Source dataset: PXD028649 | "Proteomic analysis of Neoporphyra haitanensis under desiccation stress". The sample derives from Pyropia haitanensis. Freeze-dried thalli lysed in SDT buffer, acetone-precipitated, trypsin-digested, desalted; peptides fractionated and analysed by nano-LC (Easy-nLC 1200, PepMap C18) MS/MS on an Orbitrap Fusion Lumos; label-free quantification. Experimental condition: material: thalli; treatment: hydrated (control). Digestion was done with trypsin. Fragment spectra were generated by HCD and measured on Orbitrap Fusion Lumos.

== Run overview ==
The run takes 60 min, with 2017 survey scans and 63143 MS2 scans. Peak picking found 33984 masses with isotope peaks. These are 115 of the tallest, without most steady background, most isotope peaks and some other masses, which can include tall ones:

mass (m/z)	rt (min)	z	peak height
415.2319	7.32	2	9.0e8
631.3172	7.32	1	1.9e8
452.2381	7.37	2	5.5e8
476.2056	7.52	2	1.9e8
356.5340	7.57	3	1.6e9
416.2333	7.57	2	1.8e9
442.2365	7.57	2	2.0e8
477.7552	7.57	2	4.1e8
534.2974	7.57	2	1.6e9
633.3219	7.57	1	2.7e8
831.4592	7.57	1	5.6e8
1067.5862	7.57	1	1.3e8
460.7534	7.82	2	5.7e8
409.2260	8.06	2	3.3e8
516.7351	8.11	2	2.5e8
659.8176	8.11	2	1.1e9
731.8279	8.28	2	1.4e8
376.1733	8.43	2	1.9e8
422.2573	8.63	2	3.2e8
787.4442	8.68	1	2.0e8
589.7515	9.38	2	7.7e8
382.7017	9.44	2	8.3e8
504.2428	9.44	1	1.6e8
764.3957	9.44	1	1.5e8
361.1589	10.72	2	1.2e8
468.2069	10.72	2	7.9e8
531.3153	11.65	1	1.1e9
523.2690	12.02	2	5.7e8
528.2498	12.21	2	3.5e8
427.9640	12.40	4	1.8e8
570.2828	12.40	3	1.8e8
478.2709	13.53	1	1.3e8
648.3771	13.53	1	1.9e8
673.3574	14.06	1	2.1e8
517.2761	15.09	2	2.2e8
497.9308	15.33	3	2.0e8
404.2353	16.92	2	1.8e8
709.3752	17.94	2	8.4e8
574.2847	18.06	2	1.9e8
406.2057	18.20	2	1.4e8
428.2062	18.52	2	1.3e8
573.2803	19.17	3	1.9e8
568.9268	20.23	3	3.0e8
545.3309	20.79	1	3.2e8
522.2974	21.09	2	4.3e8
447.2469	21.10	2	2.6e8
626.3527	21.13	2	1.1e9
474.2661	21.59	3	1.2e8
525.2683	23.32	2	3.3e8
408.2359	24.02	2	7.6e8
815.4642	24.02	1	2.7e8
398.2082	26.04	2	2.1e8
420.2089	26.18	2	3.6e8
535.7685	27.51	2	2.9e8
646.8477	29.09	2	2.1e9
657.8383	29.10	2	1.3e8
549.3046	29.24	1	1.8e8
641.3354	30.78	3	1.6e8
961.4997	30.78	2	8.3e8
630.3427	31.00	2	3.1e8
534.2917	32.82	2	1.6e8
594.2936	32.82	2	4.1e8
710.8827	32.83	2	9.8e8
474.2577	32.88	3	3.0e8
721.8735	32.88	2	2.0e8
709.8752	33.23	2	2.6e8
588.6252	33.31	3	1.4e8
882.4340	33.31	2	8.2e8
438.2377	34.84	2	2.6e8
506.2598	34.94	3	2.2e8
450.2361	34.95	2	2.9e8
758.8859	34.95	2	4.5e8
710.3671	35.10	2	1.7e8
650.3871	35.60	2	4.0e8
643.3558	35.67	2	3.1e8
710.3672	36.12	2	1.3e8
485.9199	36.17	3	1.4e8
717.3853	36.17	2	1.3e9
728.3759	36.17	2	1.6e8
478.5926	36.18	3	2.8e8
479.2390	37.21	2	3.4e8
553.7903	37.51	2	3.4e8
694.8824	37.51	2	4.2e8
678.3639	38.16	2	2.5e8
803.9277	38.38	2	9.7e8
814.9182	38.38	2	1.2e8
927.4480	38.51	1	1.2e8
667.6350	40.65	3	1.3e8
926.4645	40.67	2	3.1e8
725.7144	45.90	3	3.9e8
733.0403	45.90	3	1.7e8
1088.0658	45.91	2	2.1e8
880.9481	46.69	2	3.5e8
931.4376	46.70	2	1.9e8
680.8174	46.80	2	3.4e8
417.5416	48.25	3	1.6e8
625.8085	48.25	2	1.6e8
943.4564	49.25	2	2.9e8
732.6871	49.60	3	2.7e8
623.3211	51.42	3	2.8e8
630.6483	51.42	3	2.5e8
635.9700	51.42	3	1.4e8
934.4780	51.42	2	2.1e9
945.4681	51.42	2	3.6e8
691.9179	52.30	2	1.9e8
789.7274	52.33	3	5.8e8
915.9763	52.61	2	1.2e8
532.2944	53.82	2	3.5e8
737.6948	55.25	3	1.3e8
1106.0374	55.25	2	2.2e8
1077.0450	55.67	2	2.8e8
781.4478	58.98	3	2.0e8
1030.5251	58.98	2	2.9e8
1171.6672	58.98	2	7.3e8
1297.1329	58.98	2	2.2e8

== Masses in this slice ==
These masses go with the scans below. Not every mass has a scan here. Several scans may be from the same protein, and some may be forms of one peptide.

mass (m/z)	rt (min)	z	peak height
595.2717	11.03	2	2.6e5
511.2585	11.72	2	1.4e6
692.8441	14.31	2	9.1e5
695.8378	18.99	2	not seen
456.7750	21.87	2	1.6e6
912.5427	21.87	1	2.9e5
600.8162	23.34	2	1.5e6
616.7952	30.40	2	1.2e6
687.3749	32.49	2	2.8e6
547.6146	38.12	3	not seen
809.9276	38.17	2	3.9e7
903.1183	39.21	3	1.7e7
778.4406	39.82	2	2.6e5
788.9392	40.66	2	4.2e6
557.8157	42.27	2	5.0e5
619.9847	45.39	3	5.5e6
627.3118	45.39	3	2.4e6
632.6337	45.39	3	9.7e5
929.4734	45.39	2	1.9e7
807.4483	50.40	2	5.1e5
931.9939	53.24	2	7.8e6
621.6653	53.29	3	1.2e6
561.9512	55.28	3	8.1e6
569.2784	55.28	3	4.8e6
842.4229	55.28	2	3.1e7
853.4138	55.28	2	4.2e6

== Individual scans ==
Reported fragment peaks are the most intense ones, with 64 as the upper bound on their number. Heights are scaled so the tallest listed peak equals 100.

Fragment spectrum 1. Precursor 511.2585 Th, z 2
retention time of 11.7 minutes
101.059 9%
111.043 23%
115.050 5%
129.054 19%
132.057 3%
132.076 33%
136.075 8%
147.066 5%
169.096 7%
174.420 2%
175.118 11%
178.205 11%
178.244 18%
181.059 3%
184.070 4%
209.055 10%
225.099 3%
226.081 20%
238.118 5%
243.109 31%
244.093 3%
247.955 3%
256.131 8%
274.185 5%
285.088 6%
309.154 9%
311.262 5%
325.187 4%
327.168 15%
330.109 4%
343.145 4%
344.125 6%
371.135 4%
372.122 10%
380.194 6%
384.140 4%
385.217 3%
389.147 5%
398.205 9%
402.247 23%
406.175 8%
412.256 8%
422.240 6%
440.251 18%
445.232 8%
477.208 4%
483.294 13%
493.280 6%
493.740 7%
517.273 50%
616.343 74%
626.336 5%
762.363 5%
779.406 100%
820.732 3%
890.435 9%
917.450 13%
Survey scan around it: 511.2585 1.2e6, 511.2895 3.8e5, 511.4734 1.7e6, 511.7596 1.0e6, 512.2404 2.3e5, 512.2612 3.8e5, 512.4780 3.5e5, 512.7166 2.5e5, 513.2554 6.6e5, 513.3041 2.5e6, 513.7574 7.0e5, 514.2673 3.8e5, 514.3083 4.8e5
Annotation:
175.118,y1
274.185,y2
402.247,y3
517.273,y4
616.343,y5
779.406,y6
243.109,b2
406.175,b3
385.217,y3-NH3
890.435,y7-NH3
445.232,y7-H2O^2
225.099,b2-H2O
226.081,b2-NH3
389.147,b3-NH3
244.093,internal DQ
136.075,Y immonium
Call: NQYVDQVR
Confidence in the match: 0.99
Other possibilities: none found
Protein: Uncharacterized protein (I4F81_008568, A0ACC3C7L2, Pyropia yezoensis)

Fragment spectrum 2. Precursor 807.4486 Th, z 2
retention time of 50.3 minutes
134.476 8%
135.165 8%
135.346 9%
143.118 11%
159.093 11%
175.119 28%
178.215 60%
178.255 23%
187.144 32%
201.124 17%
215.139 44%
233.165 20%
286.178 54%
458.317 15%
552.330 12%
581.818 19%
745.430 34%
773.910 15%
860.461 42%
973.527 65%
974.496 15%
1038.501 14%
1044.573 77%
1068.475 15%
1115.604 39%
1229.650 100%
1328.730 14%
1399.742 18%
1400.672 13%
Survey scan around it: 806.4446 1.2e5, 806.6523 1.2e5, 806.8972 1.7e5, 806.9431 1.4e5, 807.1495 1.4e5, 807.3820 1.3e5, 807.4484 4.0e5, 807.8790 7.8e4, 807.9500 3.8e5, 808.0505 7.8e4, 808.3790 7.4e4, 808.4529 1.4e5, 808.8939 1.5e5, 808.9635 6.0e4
Annotation:
175.119,y1
458.317,y4
745.430,y7
860.461,y8
973.527,y9
1044.573,y10
1115.604,y11
1229.650,y12
1328.730,y13
1399.742,y14
215.139,b2
286.178,b3
187.144,a2
Call: TLAVNAALDATDLVAR
Confidence in the match: 0.99
Other possibilities: none found
Protein: Uncharacterized protein (I4F81_004633, A0ACC3BVY9, Pyropia yezoensis)

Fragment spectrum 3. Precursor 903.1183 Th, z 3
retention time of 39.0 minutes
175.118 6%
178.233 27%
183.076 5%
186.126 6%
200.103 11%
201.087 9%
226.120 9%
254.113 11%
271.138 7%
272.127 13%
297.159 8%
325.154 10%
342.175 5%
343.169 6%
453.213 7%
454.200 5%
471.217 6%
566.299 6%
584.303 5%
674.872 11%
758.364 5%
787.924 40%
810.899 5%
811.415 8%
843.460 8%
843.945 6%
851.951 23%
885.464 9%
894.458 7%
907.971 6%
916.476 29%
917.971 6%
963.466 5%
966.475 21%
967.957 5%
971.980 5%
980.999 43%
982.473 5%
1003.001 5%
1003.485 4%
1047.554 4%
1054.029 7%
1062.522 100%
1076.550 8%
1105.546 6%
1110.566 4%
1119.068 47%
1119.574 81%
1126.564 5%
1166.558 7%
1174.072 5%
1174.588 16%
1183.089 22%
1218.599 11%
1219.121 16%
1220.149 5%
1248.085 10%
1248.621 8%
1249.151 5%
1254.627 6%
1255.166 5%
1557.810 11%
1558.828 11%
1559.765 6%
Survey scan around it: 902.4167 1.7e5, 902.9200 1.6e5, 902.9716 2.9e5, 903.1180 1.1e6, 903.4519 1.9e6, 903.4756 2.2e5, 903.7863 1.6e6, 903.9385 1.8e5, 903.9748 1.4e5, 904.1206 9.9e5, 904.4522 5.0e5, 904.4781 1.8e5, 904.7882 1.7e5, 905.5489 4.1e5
Annotation: none made
Call: unknown

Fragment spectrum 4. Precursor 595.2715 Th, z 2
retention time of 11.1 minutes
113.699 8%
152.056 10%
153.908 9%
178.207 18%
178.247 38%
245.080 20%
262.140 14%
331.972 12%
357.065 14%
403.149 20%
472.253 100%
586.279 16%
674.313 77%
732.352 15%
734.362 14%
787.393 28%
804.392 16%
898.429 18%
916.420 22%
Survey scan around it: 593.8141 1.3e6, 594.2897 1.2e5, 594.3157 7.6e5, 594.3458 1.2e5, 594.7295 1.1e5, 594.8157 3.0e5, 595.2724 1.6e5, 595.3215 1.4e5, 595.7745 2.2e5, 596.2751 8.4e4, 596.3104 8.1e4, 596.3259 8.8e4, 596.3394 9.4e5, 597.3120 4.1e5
Annotation:
472.253,y4
674.313,y6
787.393,y7
916.420,y8
403.149,b4
898.429,y8-H2O
245.080,internal DE
Call: ASDEISDPEAR
Confidence in the match: 0.90
Other possibilities: none found
Protein: Uncharacterized protein (I4F81_012833, A0ACC3CK24, Pyropia yezoensis)

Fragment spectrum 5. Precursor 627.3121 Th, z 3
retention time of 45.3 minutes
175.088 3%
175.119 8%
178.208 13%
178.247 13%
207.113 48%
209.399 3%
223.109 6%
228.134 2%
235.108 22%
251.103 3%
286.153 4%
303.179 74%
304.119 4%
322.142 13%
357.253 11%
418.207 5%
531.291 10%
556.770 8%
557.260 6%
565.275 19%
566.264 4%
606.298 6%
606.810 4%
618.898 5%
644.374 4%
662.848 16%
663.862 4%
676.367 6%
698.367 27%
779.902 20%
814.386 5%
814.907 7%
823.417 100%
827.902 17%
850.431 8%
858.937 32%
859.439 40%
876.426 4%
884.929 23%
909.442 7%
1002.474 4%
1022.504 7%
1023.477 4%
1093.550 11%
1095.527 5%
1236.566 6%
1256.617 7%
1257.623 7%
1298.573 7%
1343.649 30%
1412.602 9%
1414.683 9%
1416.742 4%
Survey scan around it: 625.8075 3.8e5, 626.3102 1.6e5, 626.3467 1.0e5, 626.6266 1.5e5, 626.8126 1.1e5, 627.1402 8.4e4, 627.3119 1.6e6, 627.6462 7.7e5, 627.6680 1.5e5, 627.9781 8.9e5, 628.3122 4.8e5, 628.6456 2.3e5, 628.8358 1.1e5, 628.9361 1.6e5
Annotation: none made
Call: not identified

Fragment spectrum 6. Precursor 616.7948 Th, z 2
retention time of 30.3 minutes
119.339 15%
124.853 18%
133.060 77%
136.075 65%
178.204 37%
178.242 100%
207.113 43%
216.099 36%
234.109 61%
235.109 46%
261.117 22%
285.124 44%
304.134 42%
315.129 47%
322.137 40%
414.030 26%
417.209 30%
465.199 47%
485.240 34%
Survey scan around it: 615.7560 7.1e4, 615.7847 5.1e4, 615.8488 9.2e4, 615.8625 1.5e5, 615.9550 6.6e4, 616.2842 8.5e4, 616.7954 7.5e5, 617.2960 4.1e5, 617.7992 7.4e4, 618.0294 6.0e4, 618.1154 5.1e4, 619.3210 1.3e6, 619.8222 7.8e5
Annotation:
133.060,y1
234.109,y2
465.199,y5
235.109,b2
322.137,b3
216.099,y2-H2O
304.134,b3-H2O
207.113,a2
136.075,Y immonium
Call: YASYALVSGSTN
Confidence in the match: 0.85
Other possibilities: none found
Protein: Allophycocyanin subunit beta-18 (apcF, Q1XDS1, Pyropia yezoensis)

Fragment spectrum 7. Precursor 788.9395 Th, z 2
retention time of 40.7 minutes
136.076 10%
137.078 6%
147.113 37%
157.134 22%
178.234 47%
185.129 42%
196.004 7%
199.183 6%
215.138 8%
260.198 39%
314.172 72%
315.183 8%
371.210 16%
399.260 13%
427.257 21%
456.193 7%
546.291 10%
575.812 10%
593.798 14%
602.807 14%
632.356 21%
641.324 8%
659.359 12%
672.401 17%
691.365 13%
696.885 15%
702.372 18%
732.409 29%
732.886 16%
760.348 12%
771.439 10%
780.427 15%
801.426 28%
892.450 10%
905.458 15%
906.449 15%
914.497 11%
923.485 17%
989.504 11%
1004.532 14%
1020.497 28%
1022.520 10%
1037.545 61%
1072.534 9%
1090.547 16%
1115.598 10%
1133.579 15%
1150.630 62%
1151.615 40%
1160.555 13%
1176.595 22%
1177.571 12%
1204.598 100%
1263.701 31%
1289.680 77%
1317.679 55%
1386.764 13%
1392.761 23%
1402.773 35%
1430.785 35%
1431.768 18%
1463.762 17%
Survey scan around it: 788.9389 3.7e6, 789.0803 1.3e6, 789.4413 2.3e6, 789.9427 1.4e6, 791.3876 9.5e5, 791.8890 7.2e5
Annotation: none made
Call: unassigned

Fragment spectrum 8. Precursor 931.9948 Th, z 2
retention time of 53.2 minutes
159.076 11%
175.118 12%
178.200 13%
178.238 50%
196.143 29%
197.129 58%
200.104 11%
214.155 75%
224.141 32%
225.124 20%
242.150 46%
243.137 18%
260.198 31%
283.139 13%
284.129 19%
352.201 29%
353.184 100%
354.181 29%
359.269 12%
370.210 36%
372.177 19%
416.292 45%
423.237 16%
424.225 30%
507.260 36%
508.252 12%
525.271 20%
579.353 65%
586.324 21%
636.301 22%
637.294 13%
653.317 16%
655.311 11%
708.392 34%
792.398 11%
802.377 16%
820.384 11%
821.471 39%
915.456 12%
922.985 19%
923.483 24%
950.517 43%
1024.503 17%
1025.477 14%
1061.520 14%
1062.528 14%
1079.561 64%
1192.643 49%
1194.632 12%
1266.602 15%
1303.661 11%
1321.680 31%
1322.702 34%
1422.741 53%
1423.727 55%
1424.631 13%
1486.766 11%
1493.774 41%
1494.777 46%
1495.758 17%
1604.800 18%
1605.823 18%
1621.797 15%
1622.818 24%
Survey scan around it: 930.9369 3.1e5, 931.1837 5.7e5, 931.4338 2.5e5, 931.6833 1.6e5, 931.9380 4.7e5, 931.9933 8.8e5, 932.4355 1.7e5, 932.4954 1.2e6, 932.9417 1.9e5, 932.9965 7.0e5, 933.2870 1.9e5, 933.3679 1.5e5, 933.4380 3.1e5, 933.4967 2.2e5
Annotation:
260.198,y2
359.269,y3
416.292,y4
579.353,y5
708.392,y6
821.471,y7
950.517,y8
1079.561,y9
1192.643,y10
1321.680,y11
1422.741,y12
1493.774,y13
242.150,b2
370.210,b3
1062.528,y9-NH3
1303.661,y11-H2O
1604.800,y14-NH3
224.141,b2-H2O
225.124,b2-NH3
352.201,b3-H2O
353.184,b3-NH3
423.237,b4-H2O
424.225,b4-NH3
525.271,b5-NH3
653.317,b6-H2O
1024.503,b9-H2O
1025.477,b9-NH3
1266.602,b11-H2O
214.155,a2
922.985,precursor-H2O^2
923.483,precursor-NH3^2
200.104,internal QA
372.177,internal ELE
1494.777,y13 isotope
Call: QLQATELEELEYGVIK
Confidence in the match: 0.99
Other possibilities: none found
Protein: Uncharacterized protein (I4F81_001003, A0ACC3BKF2, Pyropia yezoensis)

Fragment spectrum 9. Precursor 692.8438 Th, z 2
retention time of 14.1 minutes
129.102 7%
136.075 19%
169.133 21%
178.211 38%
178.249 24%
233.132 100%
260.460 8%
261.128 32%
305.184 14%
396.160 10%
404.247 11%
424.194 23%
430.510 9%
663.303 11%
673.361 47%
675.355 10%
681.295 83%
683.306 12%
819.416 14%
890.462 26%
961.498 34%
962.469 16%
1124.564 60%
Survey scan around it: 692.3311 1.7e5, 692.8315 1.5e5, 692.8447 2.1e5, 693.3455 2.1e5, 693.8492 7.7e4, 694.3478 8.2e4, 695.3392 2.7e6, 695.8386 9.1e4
Annotation:
305.184,y3
404.247,y4
819.416,y8
890.462,y9
961.498,y10
1124.564,y11
261.128,b2
424.194,b3
129.102,y1-H2O
233.132,a2
136.075,Y immonium
Call: M[Oxidation]IYAASQEAVASK
Confidence in the match: 0.99
Other possibilities: none found
Protein: Uncharacterized protein (I4F81_001003, A0ACC3BKF2, Pyropia yezoensis)

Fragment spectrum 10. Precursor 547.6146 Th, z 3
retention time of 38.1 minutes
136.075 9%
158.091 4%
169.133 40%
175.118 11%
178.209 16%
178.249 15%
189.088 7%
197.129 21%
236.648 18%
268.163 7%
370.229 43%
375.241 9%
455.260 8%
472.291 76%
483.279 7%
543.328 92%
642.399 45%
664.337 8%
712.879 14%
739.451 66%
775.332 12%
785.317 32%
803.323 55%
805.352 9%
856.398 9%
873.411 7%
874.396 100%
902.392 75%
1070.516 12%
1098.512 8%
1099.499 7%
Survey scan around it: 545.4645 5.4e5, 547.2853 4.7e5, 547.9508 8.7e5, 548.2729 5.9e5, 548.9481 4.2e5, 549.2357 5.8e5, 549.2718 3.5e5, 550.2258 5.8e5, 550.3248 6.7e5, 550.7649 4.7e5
Annotation:
175.118,y1
375.241,y3
472.291,y4
236.648,y4^2
543.328,y5
642.399,y6
739.451,y7
370.229,y7^2
803.323,b7
902.392,b8
1098.512,b10
158.091,y1-NH3
455.260,y4-NH3
785.317,b7-H2O
775.332,a7
874.396,a8
1070.516,a10
169.133,internal VP-CO
197.129,internal VP
136.075,Y immonium
Call: DTYNSLSVPVAPTVR plus a sodium ion in place of a proton (+21.982 Da), site not determined
Confidence in the match: 0.90
Other possibilities: none found
Protein: Allophycocyanin subunit beta-18 (apcF, Q1XDS1, Pyropia yezoensis)

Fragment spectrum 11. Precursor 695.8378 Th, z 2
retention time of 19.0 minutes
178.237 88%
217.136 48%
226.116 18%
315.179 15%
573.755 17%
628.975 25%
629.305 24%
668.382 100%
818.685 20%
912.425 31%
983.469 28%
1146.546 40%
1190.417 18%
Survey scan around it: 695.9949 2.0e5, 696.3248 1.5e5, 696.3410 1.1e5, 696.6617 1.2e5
Annotation:
912.425,y9
983.469,y10
1146.546,y11
217.136,a2
Call: MIYAASQEAVASK plus a sodium ion in place of a proton (+21.982 Da), site not determined
Confidence in the match: 0.40
Other possibilities: none found
Protein: Uncharacterized protein (I4F81_001003, A0ACC3BKF2, Pyropia yezoensis), if the peptide is right

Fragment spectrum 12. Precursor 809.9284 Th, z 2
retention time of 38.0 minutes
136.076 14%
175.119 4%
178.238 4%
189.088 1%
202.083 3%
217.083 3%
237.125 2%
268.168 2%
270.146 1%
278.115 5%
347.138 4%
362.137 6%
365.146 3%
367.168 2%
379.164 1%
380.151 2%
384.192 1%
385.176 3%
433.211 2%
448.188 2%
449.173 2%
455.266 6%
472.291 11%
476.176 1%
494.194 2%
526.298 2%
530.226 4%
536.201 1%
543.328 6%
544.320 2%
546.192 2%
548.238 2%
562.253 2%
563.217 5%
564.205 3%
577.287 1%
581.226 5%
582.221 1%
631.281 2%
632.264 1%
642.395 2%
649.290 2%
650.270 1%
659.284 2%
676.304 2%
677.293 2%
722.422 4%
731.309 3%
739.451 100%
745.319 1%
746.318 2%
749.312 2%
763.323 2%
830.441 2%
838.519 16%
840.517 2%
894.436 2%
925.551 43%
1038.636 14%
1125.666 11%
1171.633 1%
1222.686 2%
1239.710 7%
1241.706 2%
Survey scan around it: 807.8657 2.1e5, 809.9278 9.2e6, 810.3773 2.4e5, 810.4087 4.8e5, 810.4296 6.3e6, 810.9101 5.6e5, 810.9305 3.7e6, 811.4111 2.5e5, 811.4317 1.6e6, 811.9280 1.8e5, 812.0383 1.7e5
Relative to scan 10, this peptide measures about 21.98 Da lighter. Shared peaks include that scan's y1, y4, y5, y6 and y7.
Annotation:
175.119,y1
472.291,y4
543.328,y5
642.395,y6
739.451,y7
838.519,y8
925.551,y9
1038.636,y10
1125.666,y11
1239.710,y12
217.083,b2
380.151,b3
494.194,b4
581.226,b5
455.266,y4-NH3
526.298,y5-NH3
722.422,y7-NH3
1222.686,y12-NH3
362.137,b3-H2O
476.176,b4-H2O
563.217,b5-H2O
676.304,b6-H2O
763.323,b7-H2O
189.088,a2
202.083,internal NS
268.168,internal PVA
270.146,internal APT
278.115,internal YN
347.138,internal YNS-H2O
365.146,internal YNS
379.164,internal TYN
136.076,Y immonium
Call: DTYNSLSVPVAPTVR
Confidence in the match: 0.99
Other possibilities: none found
Protein: Allophycocyanin subunit beta-18 (apcF, Q1XDS1, Pyropia yezoensis)

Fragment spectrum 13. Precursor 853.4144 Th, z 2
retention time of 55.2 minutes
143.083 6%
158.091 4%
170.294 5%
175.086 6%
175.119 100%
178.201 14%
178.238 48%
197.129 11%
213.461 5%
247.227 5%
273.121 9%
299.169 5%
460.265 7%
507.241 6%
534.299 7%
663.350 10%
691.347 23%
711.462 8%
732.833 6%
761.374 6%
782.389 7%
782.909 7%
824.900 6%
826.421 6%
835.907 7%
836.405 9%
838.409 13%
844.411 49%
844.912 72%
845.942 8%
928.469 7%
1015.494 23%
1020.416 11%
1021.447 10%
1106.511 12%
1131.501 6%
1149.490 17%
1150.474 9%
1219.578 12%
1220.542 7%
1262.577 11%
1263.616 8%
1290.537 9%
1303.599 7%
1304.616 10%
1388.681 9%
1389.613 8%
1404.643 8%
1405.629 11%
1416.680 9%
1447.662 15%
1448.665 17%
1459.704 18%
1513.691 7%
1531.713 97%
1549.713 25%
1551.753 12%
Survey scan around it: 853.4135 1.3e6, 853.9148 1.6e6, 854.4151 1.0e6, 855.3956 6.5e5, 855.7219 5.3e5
Annotation:
175.119,y1
928.469,y8
1015.494,y9
732.833,y13^2
782.389,y14^2
143.083,b2
299.169,b4
691.347,b7
1303.599,b13
1416.680,b14
1531.713,b15
158.091,y1-NH3
273.121,y2-NH3
1149.490,y10-NH3
1262.577,y11-NH3
1389.613,y12-H2O
1447.662,y13-NH3
1513.691,b15-H2O
663.350,a7
844.411,precursor-H2O^2
844.912,precursor-NH3^2
1448.665,y13-NH3 isotope
Call: AAVGQIESFFSSGLDR plus a sodium ion in place of a proton (+21.982 Da), site not determined
Confidence in the match: 0.90
Other possibilities: none found
Protein: a variant or close relative of Allophycocyanin subunit beta-18 (apcF, Q1XDS1, Pyropia yezoensis)

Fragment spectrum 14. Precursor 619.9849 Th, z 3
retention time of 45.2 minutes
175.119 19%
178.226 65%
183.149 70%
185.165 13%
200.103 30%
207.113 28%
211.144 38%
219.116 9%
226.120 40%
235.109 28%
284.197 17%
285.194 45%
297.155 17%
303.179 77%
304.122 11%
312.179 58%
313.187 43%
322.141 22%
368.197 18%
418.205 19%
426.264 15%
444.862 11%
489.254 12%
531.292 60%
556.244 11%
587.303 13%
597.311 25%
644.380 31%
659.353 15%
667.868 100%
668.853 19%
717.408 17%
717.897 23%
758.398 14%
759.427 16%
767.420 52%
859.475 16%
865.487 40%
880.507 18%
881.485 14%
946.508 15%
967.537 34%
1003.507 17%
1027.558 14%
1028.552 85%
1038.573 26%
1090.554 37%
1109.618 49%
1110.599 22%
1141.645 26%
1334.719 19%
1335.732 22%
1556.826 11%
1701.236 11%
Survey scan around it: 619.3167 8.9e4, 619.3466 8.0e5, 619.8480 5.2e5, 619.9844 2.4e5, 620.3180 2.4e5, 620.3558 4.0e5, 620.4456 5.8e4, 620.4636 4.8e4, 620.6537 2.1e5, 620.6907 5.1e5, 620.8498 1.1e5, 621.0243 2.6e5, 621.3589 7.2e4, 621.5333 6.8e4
Relative to scan 6, the neutral mass is about 625.36 Da heavier. Recurring here: scan 6's b2 and b3. Shifted by that mass: scan 6's y2 to 859.475 (y7 here), y5 to 1090.554 (y10 here).
Annotation:
175.119,y1
303.179,y2
418.205,y3
531.292,y4
644.380,y5
859.475,y7
946.508,y8
1003.507,y9
1090.554,y10
235.109,b2
322.141,b3
556.244,b5
207.113,a2
284.197,internal ALV
Call: YASYALVSGSTNILDQR
Confidence in the match: 0.99
Other possibilities: none found
Protein: Allophycocyanin subunit beta-18 (apcF, Q1XDS1, Pyropia yezoensis)
Probably co-isolated: AAGILVPQAASIGIAVDHR/3 at m/z 620.36, with b3 200.103, y2 312.179, b4 313.187, y5 597.311, y7 767.420, y8 880.507, y9 967.537, y10 1038.573, y11 1109.618, y13 1334.719

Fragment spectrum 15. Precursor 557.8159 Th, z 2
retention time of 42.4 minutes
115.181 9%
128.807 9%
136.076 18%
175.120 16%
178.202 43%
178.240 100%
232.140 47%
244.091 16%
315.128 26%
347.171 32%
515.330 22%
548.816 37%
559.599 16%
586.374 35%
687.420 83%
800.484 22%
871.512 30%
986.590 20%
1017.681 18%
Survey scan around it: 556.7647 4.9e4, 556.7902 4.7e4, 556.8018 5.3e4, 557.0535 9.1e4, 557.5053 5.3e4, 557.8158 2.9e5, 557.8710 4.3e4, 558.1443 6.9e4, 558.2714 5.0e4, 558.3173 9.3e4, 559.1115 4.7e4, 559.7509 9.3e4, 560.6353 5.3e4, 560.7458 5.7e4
Annotation:
175.120,y1
515.330,y4
586.374,y5
687.420,y6
800.484,y7
244.091,b2
315.128,b3
548.816,precursor-H2O^2
Call: QDAITAILNR
Confidence in the match: 0.99
Other possibilities: none found
Protein: Allophycocyanin subunit beta-18 (apcF, Q1XDS1, Pyropia yezoensis)

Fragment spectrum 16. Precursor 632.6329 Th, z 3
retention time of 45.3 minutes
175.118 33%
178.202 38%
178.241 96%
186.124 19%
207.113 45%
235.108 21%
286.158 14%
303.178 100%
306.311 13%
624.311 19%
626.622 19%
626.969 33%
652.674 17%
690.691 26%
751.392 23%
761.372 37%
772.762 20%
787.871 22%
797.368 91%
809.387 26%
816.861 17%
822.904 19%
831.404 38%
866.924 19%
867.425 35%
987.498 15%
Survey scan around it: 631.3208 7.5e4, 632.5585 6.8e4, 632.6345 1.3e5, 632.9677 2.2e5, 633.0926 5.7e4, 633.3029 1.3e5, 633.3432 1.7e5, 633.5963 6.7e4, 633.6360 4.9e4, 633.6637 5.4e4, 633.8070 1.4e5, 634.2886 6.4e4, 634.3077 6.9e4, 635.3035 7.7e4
Annotation: none made
Call: no peptide assigned

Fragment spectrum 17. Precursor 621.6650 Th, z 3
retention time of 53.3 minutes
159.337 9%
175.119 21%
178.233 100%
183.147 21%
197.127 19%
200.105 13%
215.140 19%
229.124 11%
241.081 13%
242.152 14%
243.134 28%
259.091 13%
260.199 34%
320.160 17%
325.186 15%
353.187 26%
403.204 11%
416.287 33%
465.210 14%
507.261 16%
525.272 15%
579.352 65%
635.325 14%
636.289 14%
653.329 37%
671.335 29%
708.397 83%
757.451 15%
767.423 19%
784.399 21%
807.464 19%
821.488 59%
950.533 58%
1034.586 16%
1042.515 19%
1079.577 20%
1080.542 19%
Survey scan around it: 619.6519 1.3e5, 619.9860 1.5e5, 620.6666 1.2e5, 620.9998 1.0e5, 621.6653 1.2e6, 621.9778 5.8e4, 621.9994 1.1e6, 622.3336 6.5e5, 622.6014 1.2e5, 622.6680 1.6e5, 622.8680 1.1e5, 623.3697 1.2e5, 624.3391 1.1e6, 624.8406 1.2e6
Same neutral mass as scan 8, at another charge and at about the same time. Shared peaks include scan 8's b2, y2, y4, y5, y6, y7, y8 and y9.
Annotation:
260.199,y2
416.287,y4
579.352,y5
708.397,y6
821.488,y7
950.533,y8
1079.577,y9
242.152,b2
671.335,b6
1042.515,b9
353.187,b3-NH3
525.272,b5-NH3
653.329,b6-H2O
200.105,internal QA
215.140,internal EL-CO
243.134,internal EL
Call: QLQATELEELEYGVIK
Confidence in the match: 0.99
Other possibilities: none found
Protein: Uncharacterized protein (I4F81_001003, A0ACC3BKF2, Pyropia yezoensis)

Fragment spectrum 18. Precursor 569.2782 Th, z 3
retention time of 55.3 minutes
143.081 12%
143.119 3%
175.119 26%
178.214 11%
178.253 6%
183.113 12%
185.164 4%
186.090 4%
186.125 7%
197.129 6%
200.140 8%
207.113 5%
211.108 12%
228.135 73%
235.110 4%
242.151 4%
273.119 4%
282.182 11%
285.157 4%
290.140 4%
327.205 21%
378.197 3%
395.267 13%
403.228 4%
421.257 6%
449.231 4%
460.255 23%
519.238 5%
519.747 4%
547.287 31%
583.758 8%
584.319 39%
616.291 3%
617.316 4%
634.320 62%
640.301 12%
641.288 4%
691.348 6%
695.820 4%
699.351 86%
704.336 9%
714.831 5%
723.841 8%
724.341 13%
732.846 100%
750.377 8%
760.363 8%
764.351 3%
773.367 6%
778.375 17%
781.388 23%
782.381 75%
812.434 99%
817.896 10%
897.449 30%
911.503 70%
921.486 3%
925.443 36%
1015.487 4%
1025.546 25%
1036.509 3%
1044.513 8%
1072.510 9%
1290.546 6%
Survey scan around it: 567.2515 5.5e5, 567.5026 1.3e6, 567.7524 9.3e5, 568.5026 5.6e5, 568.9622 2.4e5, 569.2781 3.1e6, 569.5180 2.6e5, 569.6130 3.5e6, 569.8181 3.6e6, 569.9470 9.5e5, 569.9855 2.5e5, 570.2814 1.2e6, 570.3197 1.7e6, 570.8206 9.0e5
The same neutral mass as scan 13, in a different charge state and at about the same time. Recurring here: scan 13's b2, b7, y1, y9, y13^2 and y14^2.
Annotation:
175.119,y1
403.228,y3
460.255,y4
547.287,y5
634.320,y6
781.388,y7
1015.487,y9
583.758,y10^2
640.301,y11^2
704.336,y12^2
732.846,y13^2
782.381,y14^2
817.896,y15^2
143.081,b2
242.151,b3
691.348,b7
778.375,b8
925.443,b9
1072.510,b10
273.119,y2-NH3
764.351,y7-NH3
695.820,y12-NH3^2
723.841,y13-H2O^2
724.341,y13-NH3^2
773.367,y14-H2O^2
760.363,b8-H2O
750.377,a8
897.449,a9
1044.513,a10
186.090,internal GQ
207.113,internal SF-CO
228.135,internal AVG
235.110,internal SF
285.157,internal VGQ
Call: AAVGQIESFFSSGLDR plus a sodium ion in place of a proton (+21.982 Da), site not determined
Confidence in the match: 0.90
Other possibilities: none found
Protein: a variant or close relative of Allophycocyanin subunit beta-18 (apcF, Q1XDS1, Pyropia yezoensis)

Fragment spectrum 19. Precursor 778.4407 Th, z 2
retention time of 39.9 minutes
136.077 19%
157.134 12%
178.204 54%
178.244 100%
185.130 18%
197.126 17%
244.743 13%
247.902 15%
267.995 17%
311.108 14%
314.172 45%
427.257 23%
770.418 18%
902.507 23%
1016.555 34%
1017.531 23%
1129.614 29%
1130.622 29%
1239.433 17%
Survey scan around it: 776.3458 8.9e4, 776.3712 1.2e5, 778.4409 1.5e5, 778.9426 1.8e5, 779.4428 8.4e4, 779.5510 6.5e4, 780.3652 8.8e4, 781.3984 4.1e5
Annotation:
902.507,y8
1016.555,y9
1129.614,y10
185.130,b2
314.172,b3
427.257,b4
157.134,a2
1130.622,y10 isotope
Call: IAEIINDQATNILK
Confidence in the match: 0.90
Other possibilities: none found
Protein: Allophycocyanin subunit beta-18 (apcF, Q1XDS1, Pyropia yezoensis)

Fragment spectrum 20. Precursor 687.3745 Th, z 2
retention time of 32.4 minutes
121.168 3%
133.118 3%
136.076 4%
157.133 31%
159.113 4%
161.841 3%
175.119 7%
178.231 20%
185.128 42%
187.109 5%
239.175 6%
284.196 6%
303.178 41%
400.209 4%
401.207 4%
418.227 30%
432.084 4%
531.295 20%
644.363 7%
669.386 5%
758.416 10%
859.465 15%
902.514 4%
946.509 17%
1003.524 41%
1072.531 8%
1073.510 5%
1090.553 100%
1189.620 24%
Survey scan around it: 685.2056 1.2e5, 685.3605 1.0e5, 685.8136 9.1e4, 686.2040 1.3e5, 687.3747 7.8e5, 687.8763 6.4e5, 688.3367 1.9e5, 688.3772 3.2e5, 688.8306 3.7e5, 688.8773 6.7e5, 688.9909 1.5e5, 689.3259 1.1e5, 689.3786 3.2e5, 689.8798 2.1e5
Relative to scan 14, the neutral mass is about 484.20 Da lighter. Recurring here: that scan's y1, y2, y4, y7, y8, y9 and y10.
Annotation:
175.119,y1
303.178,y2
531.295,y4
644.363,y5
758.416,y6
859.465,y7
946.509,y8
1003.524,y9
1090.553,y10
1189.620,y11
185.128,b2
284.196,b3
1072.531,y10-H2O
1073.510,y10-NH3
157.133,a2
159.113,internal VS-CO
187.109,internal VS
Call: ALVSGSTNILDQR
Confidence in the match: 0.99
Other possibilities: none found
Protein: Allophycocyanin subunit beta-18 (apcF, Q1XDS1, Pyropia yezoensis)

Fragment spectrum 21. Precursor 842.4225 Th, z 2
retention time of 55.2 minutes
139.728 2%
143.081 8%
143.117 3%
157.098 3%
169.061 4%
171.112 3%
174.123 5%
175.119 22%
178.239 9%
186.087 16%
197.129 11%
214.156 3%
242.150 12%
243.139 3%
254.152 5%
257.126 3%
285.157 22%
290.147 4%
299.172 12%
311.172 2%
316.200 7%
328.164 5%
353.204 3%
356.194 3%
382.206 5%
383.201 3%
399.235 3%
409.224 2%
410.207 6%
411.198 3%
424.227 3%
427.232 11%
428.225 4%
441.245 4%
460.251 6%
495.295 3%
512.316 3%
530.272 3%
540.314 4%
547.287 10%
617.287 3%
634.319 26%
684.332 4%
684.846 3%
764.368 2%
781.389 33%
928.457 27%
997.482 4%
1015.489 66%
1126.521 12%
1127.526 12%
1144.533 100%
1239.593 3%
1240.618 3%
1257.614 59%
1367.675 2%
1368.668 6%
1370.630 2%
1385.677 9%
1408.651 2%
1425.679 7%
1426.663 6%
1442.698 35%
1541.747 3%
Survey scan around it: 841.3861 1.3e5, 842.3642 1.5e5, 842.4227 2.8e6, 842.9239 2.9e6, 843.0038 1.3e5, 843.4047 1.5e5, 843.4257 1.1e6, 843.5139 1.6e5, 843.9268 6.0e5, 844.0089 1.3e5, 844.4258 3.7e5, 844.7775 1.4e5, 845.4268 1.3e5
Compared with scan 18, the neutral mass is about 21.98 Da lighter. The peaks in common include scan 18's b2, b3, y1, y4, y5, y6, y7 and y9.
Annotation:
175.119,y1
290.147,y2
460.251,y4
547.287,y5
634.319,y6
781.389,y7
928.457,y8
1015.489,y9
1144.533,y10
1257.614,y11
1385.677,y12
1442.698,y13
1541.747,y14
143.081,b2
242.150,b3
299.172,b4
427.232,b5
540.314,b6
617.287,y6-NH3
764.368,y7-NH3
997.482,y9-H2O
1126.521,y10-H2O
1239.593,y11-H2O
1367.675,y12-H2O
684.332,y12-H2O^2
1425.679,y13-NH3
409.224,b5-H2O
410.207,b5-NH3
214.156,a3
399.235,a5
143.117,internal AV-CO
157.098,internal VG
171.112,internal AV
186.087,internal GQ
285.157,internal VGQ
356.194,internal AVGQ
1127.526,y10-H2O isotope
Call: AAVGQIESFFSSGLDR
Confidence in the match: 0.99
Other possibilities: none found
Protein: a variant or close relative of Allophycocyanin subunit beta-18 (apcF, Q1XDS1, Pyropia yezoensis)

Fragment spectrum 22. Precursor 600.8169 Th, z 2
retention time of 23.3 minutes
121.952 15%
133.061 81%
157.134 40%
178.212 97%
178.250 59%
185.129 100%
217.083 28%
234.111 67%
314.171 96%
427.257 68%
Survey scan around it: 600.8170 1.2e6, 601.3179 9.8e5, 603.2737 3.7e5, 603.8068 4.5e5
Annotation:
133.061,y1
234.111,y2
185.129,b2
314.171,b3
427.257,b4
217.083,y2-NH3
157.134,a2
Call: IAEIINNQATN
Confidence in the match: 0.99
Other possibilities: none found
Protein: a variant or close relative of Allophycocyanin subunit beta-18 (apcF, Q1XDS1, Pyropia yezoensis)

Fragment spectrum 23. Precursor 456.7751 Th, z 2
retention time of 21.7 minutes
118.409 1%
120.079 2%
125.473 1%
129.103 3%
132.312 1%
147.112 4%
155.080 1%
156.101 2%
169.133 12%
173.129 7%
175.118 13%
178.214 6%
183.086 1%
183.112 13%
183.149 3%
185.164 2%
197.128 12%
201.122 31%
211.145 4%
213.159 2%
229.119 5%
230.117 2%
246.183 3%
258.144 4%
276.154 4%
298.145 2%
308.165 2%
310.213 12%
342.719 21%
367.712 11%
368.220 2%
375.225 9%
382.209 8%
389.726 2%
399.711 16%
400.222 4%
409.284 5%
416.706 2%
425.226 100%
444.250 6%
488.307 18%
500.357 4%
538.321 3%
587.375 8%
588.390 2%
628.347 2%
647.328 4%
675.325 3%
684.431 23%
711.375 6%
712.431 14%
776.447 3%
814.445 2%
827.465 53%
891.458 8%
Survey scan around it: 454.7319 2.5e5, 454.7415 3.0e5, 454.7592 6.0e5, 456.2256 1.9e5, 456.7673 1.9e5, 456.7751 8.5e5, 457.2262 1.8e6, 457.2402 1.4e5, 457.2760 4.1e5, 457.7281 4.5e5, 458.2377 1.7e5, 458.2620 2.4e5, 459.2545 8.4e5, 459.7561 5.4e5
Annotation:
147.112,y1
276.154,y2
375.225,y3
488.307,y4
587.375,y5
684.431,y6
342.719,y6^2
229.119,b2
538.321,b5
129.103,y1-H2O
258.144,y2-H2O
308.165,b3-H2O
201.122,a2
310.213,internal PVI
Call: EVPVIVEK
Confidence in the match: 0.95
Other possibilities: none found
Protein: Uncharacterized protein (I4F81_002567, A0ACC3BPY5, Pyropia yezoensis)

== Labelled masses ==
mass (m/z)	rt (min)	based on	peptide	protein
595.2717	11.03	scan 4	ASDEISDPEAR	Uncharacterized protein (A0ACC3CK24)
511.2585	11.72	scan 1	NQYVDQVR	Uncharacterized protein (A0ACC3C7L2)
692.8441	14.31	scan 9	M[Oxidation]IYAASQEAVASK	Uncharacterized protein (A0ACC3BKF2)
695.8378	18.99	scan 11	MIYAASQEAVASK + a sodium ion in place of a proton (+21.982 Da) (site open) (only a guess)	Uncharacterized protein (A0ACC3BKF2), if the peptide is right
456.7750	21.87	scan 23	EVPVIVEK	Uncharacterized protein (A0ACC3BPY5)
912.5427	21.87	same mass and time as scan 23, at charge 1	EVPVIVEK	Uncharacterized protein (A0ACC3BPY5)
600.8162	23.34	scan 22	IAEIINNQATN	a variant or close relative of apcF
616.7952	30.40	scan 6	YASYALVSGSTN	apcF
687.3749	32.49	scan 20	ALVSGSTNILDQR	apcF
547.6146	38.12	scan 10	DTYNSLSVPVAPTVR + a sodium ion in place of a proton (+21.982 Da) (site open)	apcF
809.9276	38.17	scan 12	DTYNSLSVPVAPTVR	apcF
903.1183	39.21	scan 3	not assigned	-
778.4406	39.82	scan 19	IAEIINDQATNILK	apcF
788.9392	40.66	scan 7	not assigned	-
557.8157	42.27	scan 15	QDAITAILNR	apcF
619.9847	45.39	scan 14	YASYALVSGSTNILDQR	apcF
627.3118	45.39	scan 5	not assigned	-
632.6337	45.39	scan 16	not assigned	-
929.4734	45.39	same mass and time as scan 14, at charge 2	YASYALVSGSTNILDQR	apcF
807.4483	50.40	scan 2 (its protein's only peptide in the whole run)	TLAVNAALDATDLVAR	Uncharacterized protein (A0ACC3BVY9) (rests on one peptide)
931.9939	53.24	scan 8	QLQATELEELEYGVIK	Uncharacterized protein (A0ACC3BKF2)
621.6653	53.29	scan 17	QLQATELEELEYGVIK	Uncharacterized protein (A0ACC3BKF2)
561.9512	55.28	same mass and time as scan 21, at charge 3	AAVGQIESFFSSGLDR	a variant or close relative of apcF
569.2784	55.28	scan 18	AAVGQIESFFSSGLDR + a sodium ion in place of a proton (+21.982 Da) (site open)	a variant or close relative of apcF
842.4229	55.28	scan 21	AAVGQIESFFSSGLDR	a variant or close relative of apcF
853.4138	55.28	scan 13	AAVGQIESFFSSGLDR and a sodium ion in place of a proton (+21.982 Da), position not fixed by the fragments	a variant or close relative of apcF

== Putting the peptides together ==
- Scans 6, 10, 12, 13, 14, 15, 18, 19, 20, 21 and 22: 8 peptides of Allophycocyanin subunit beta-18 (apcF, Q1XDS1, Pyropia yezoensis) or of its close relatives.
- Scans 8, 9 and 17: 2 peptides of Uncharacterized protein (I4F81_001003, A0ACC3BKF2, Pyropia yezoensis). These scans cover residues 103-115 and 122-137 of its 142 residues. Scan 11 may belong here too.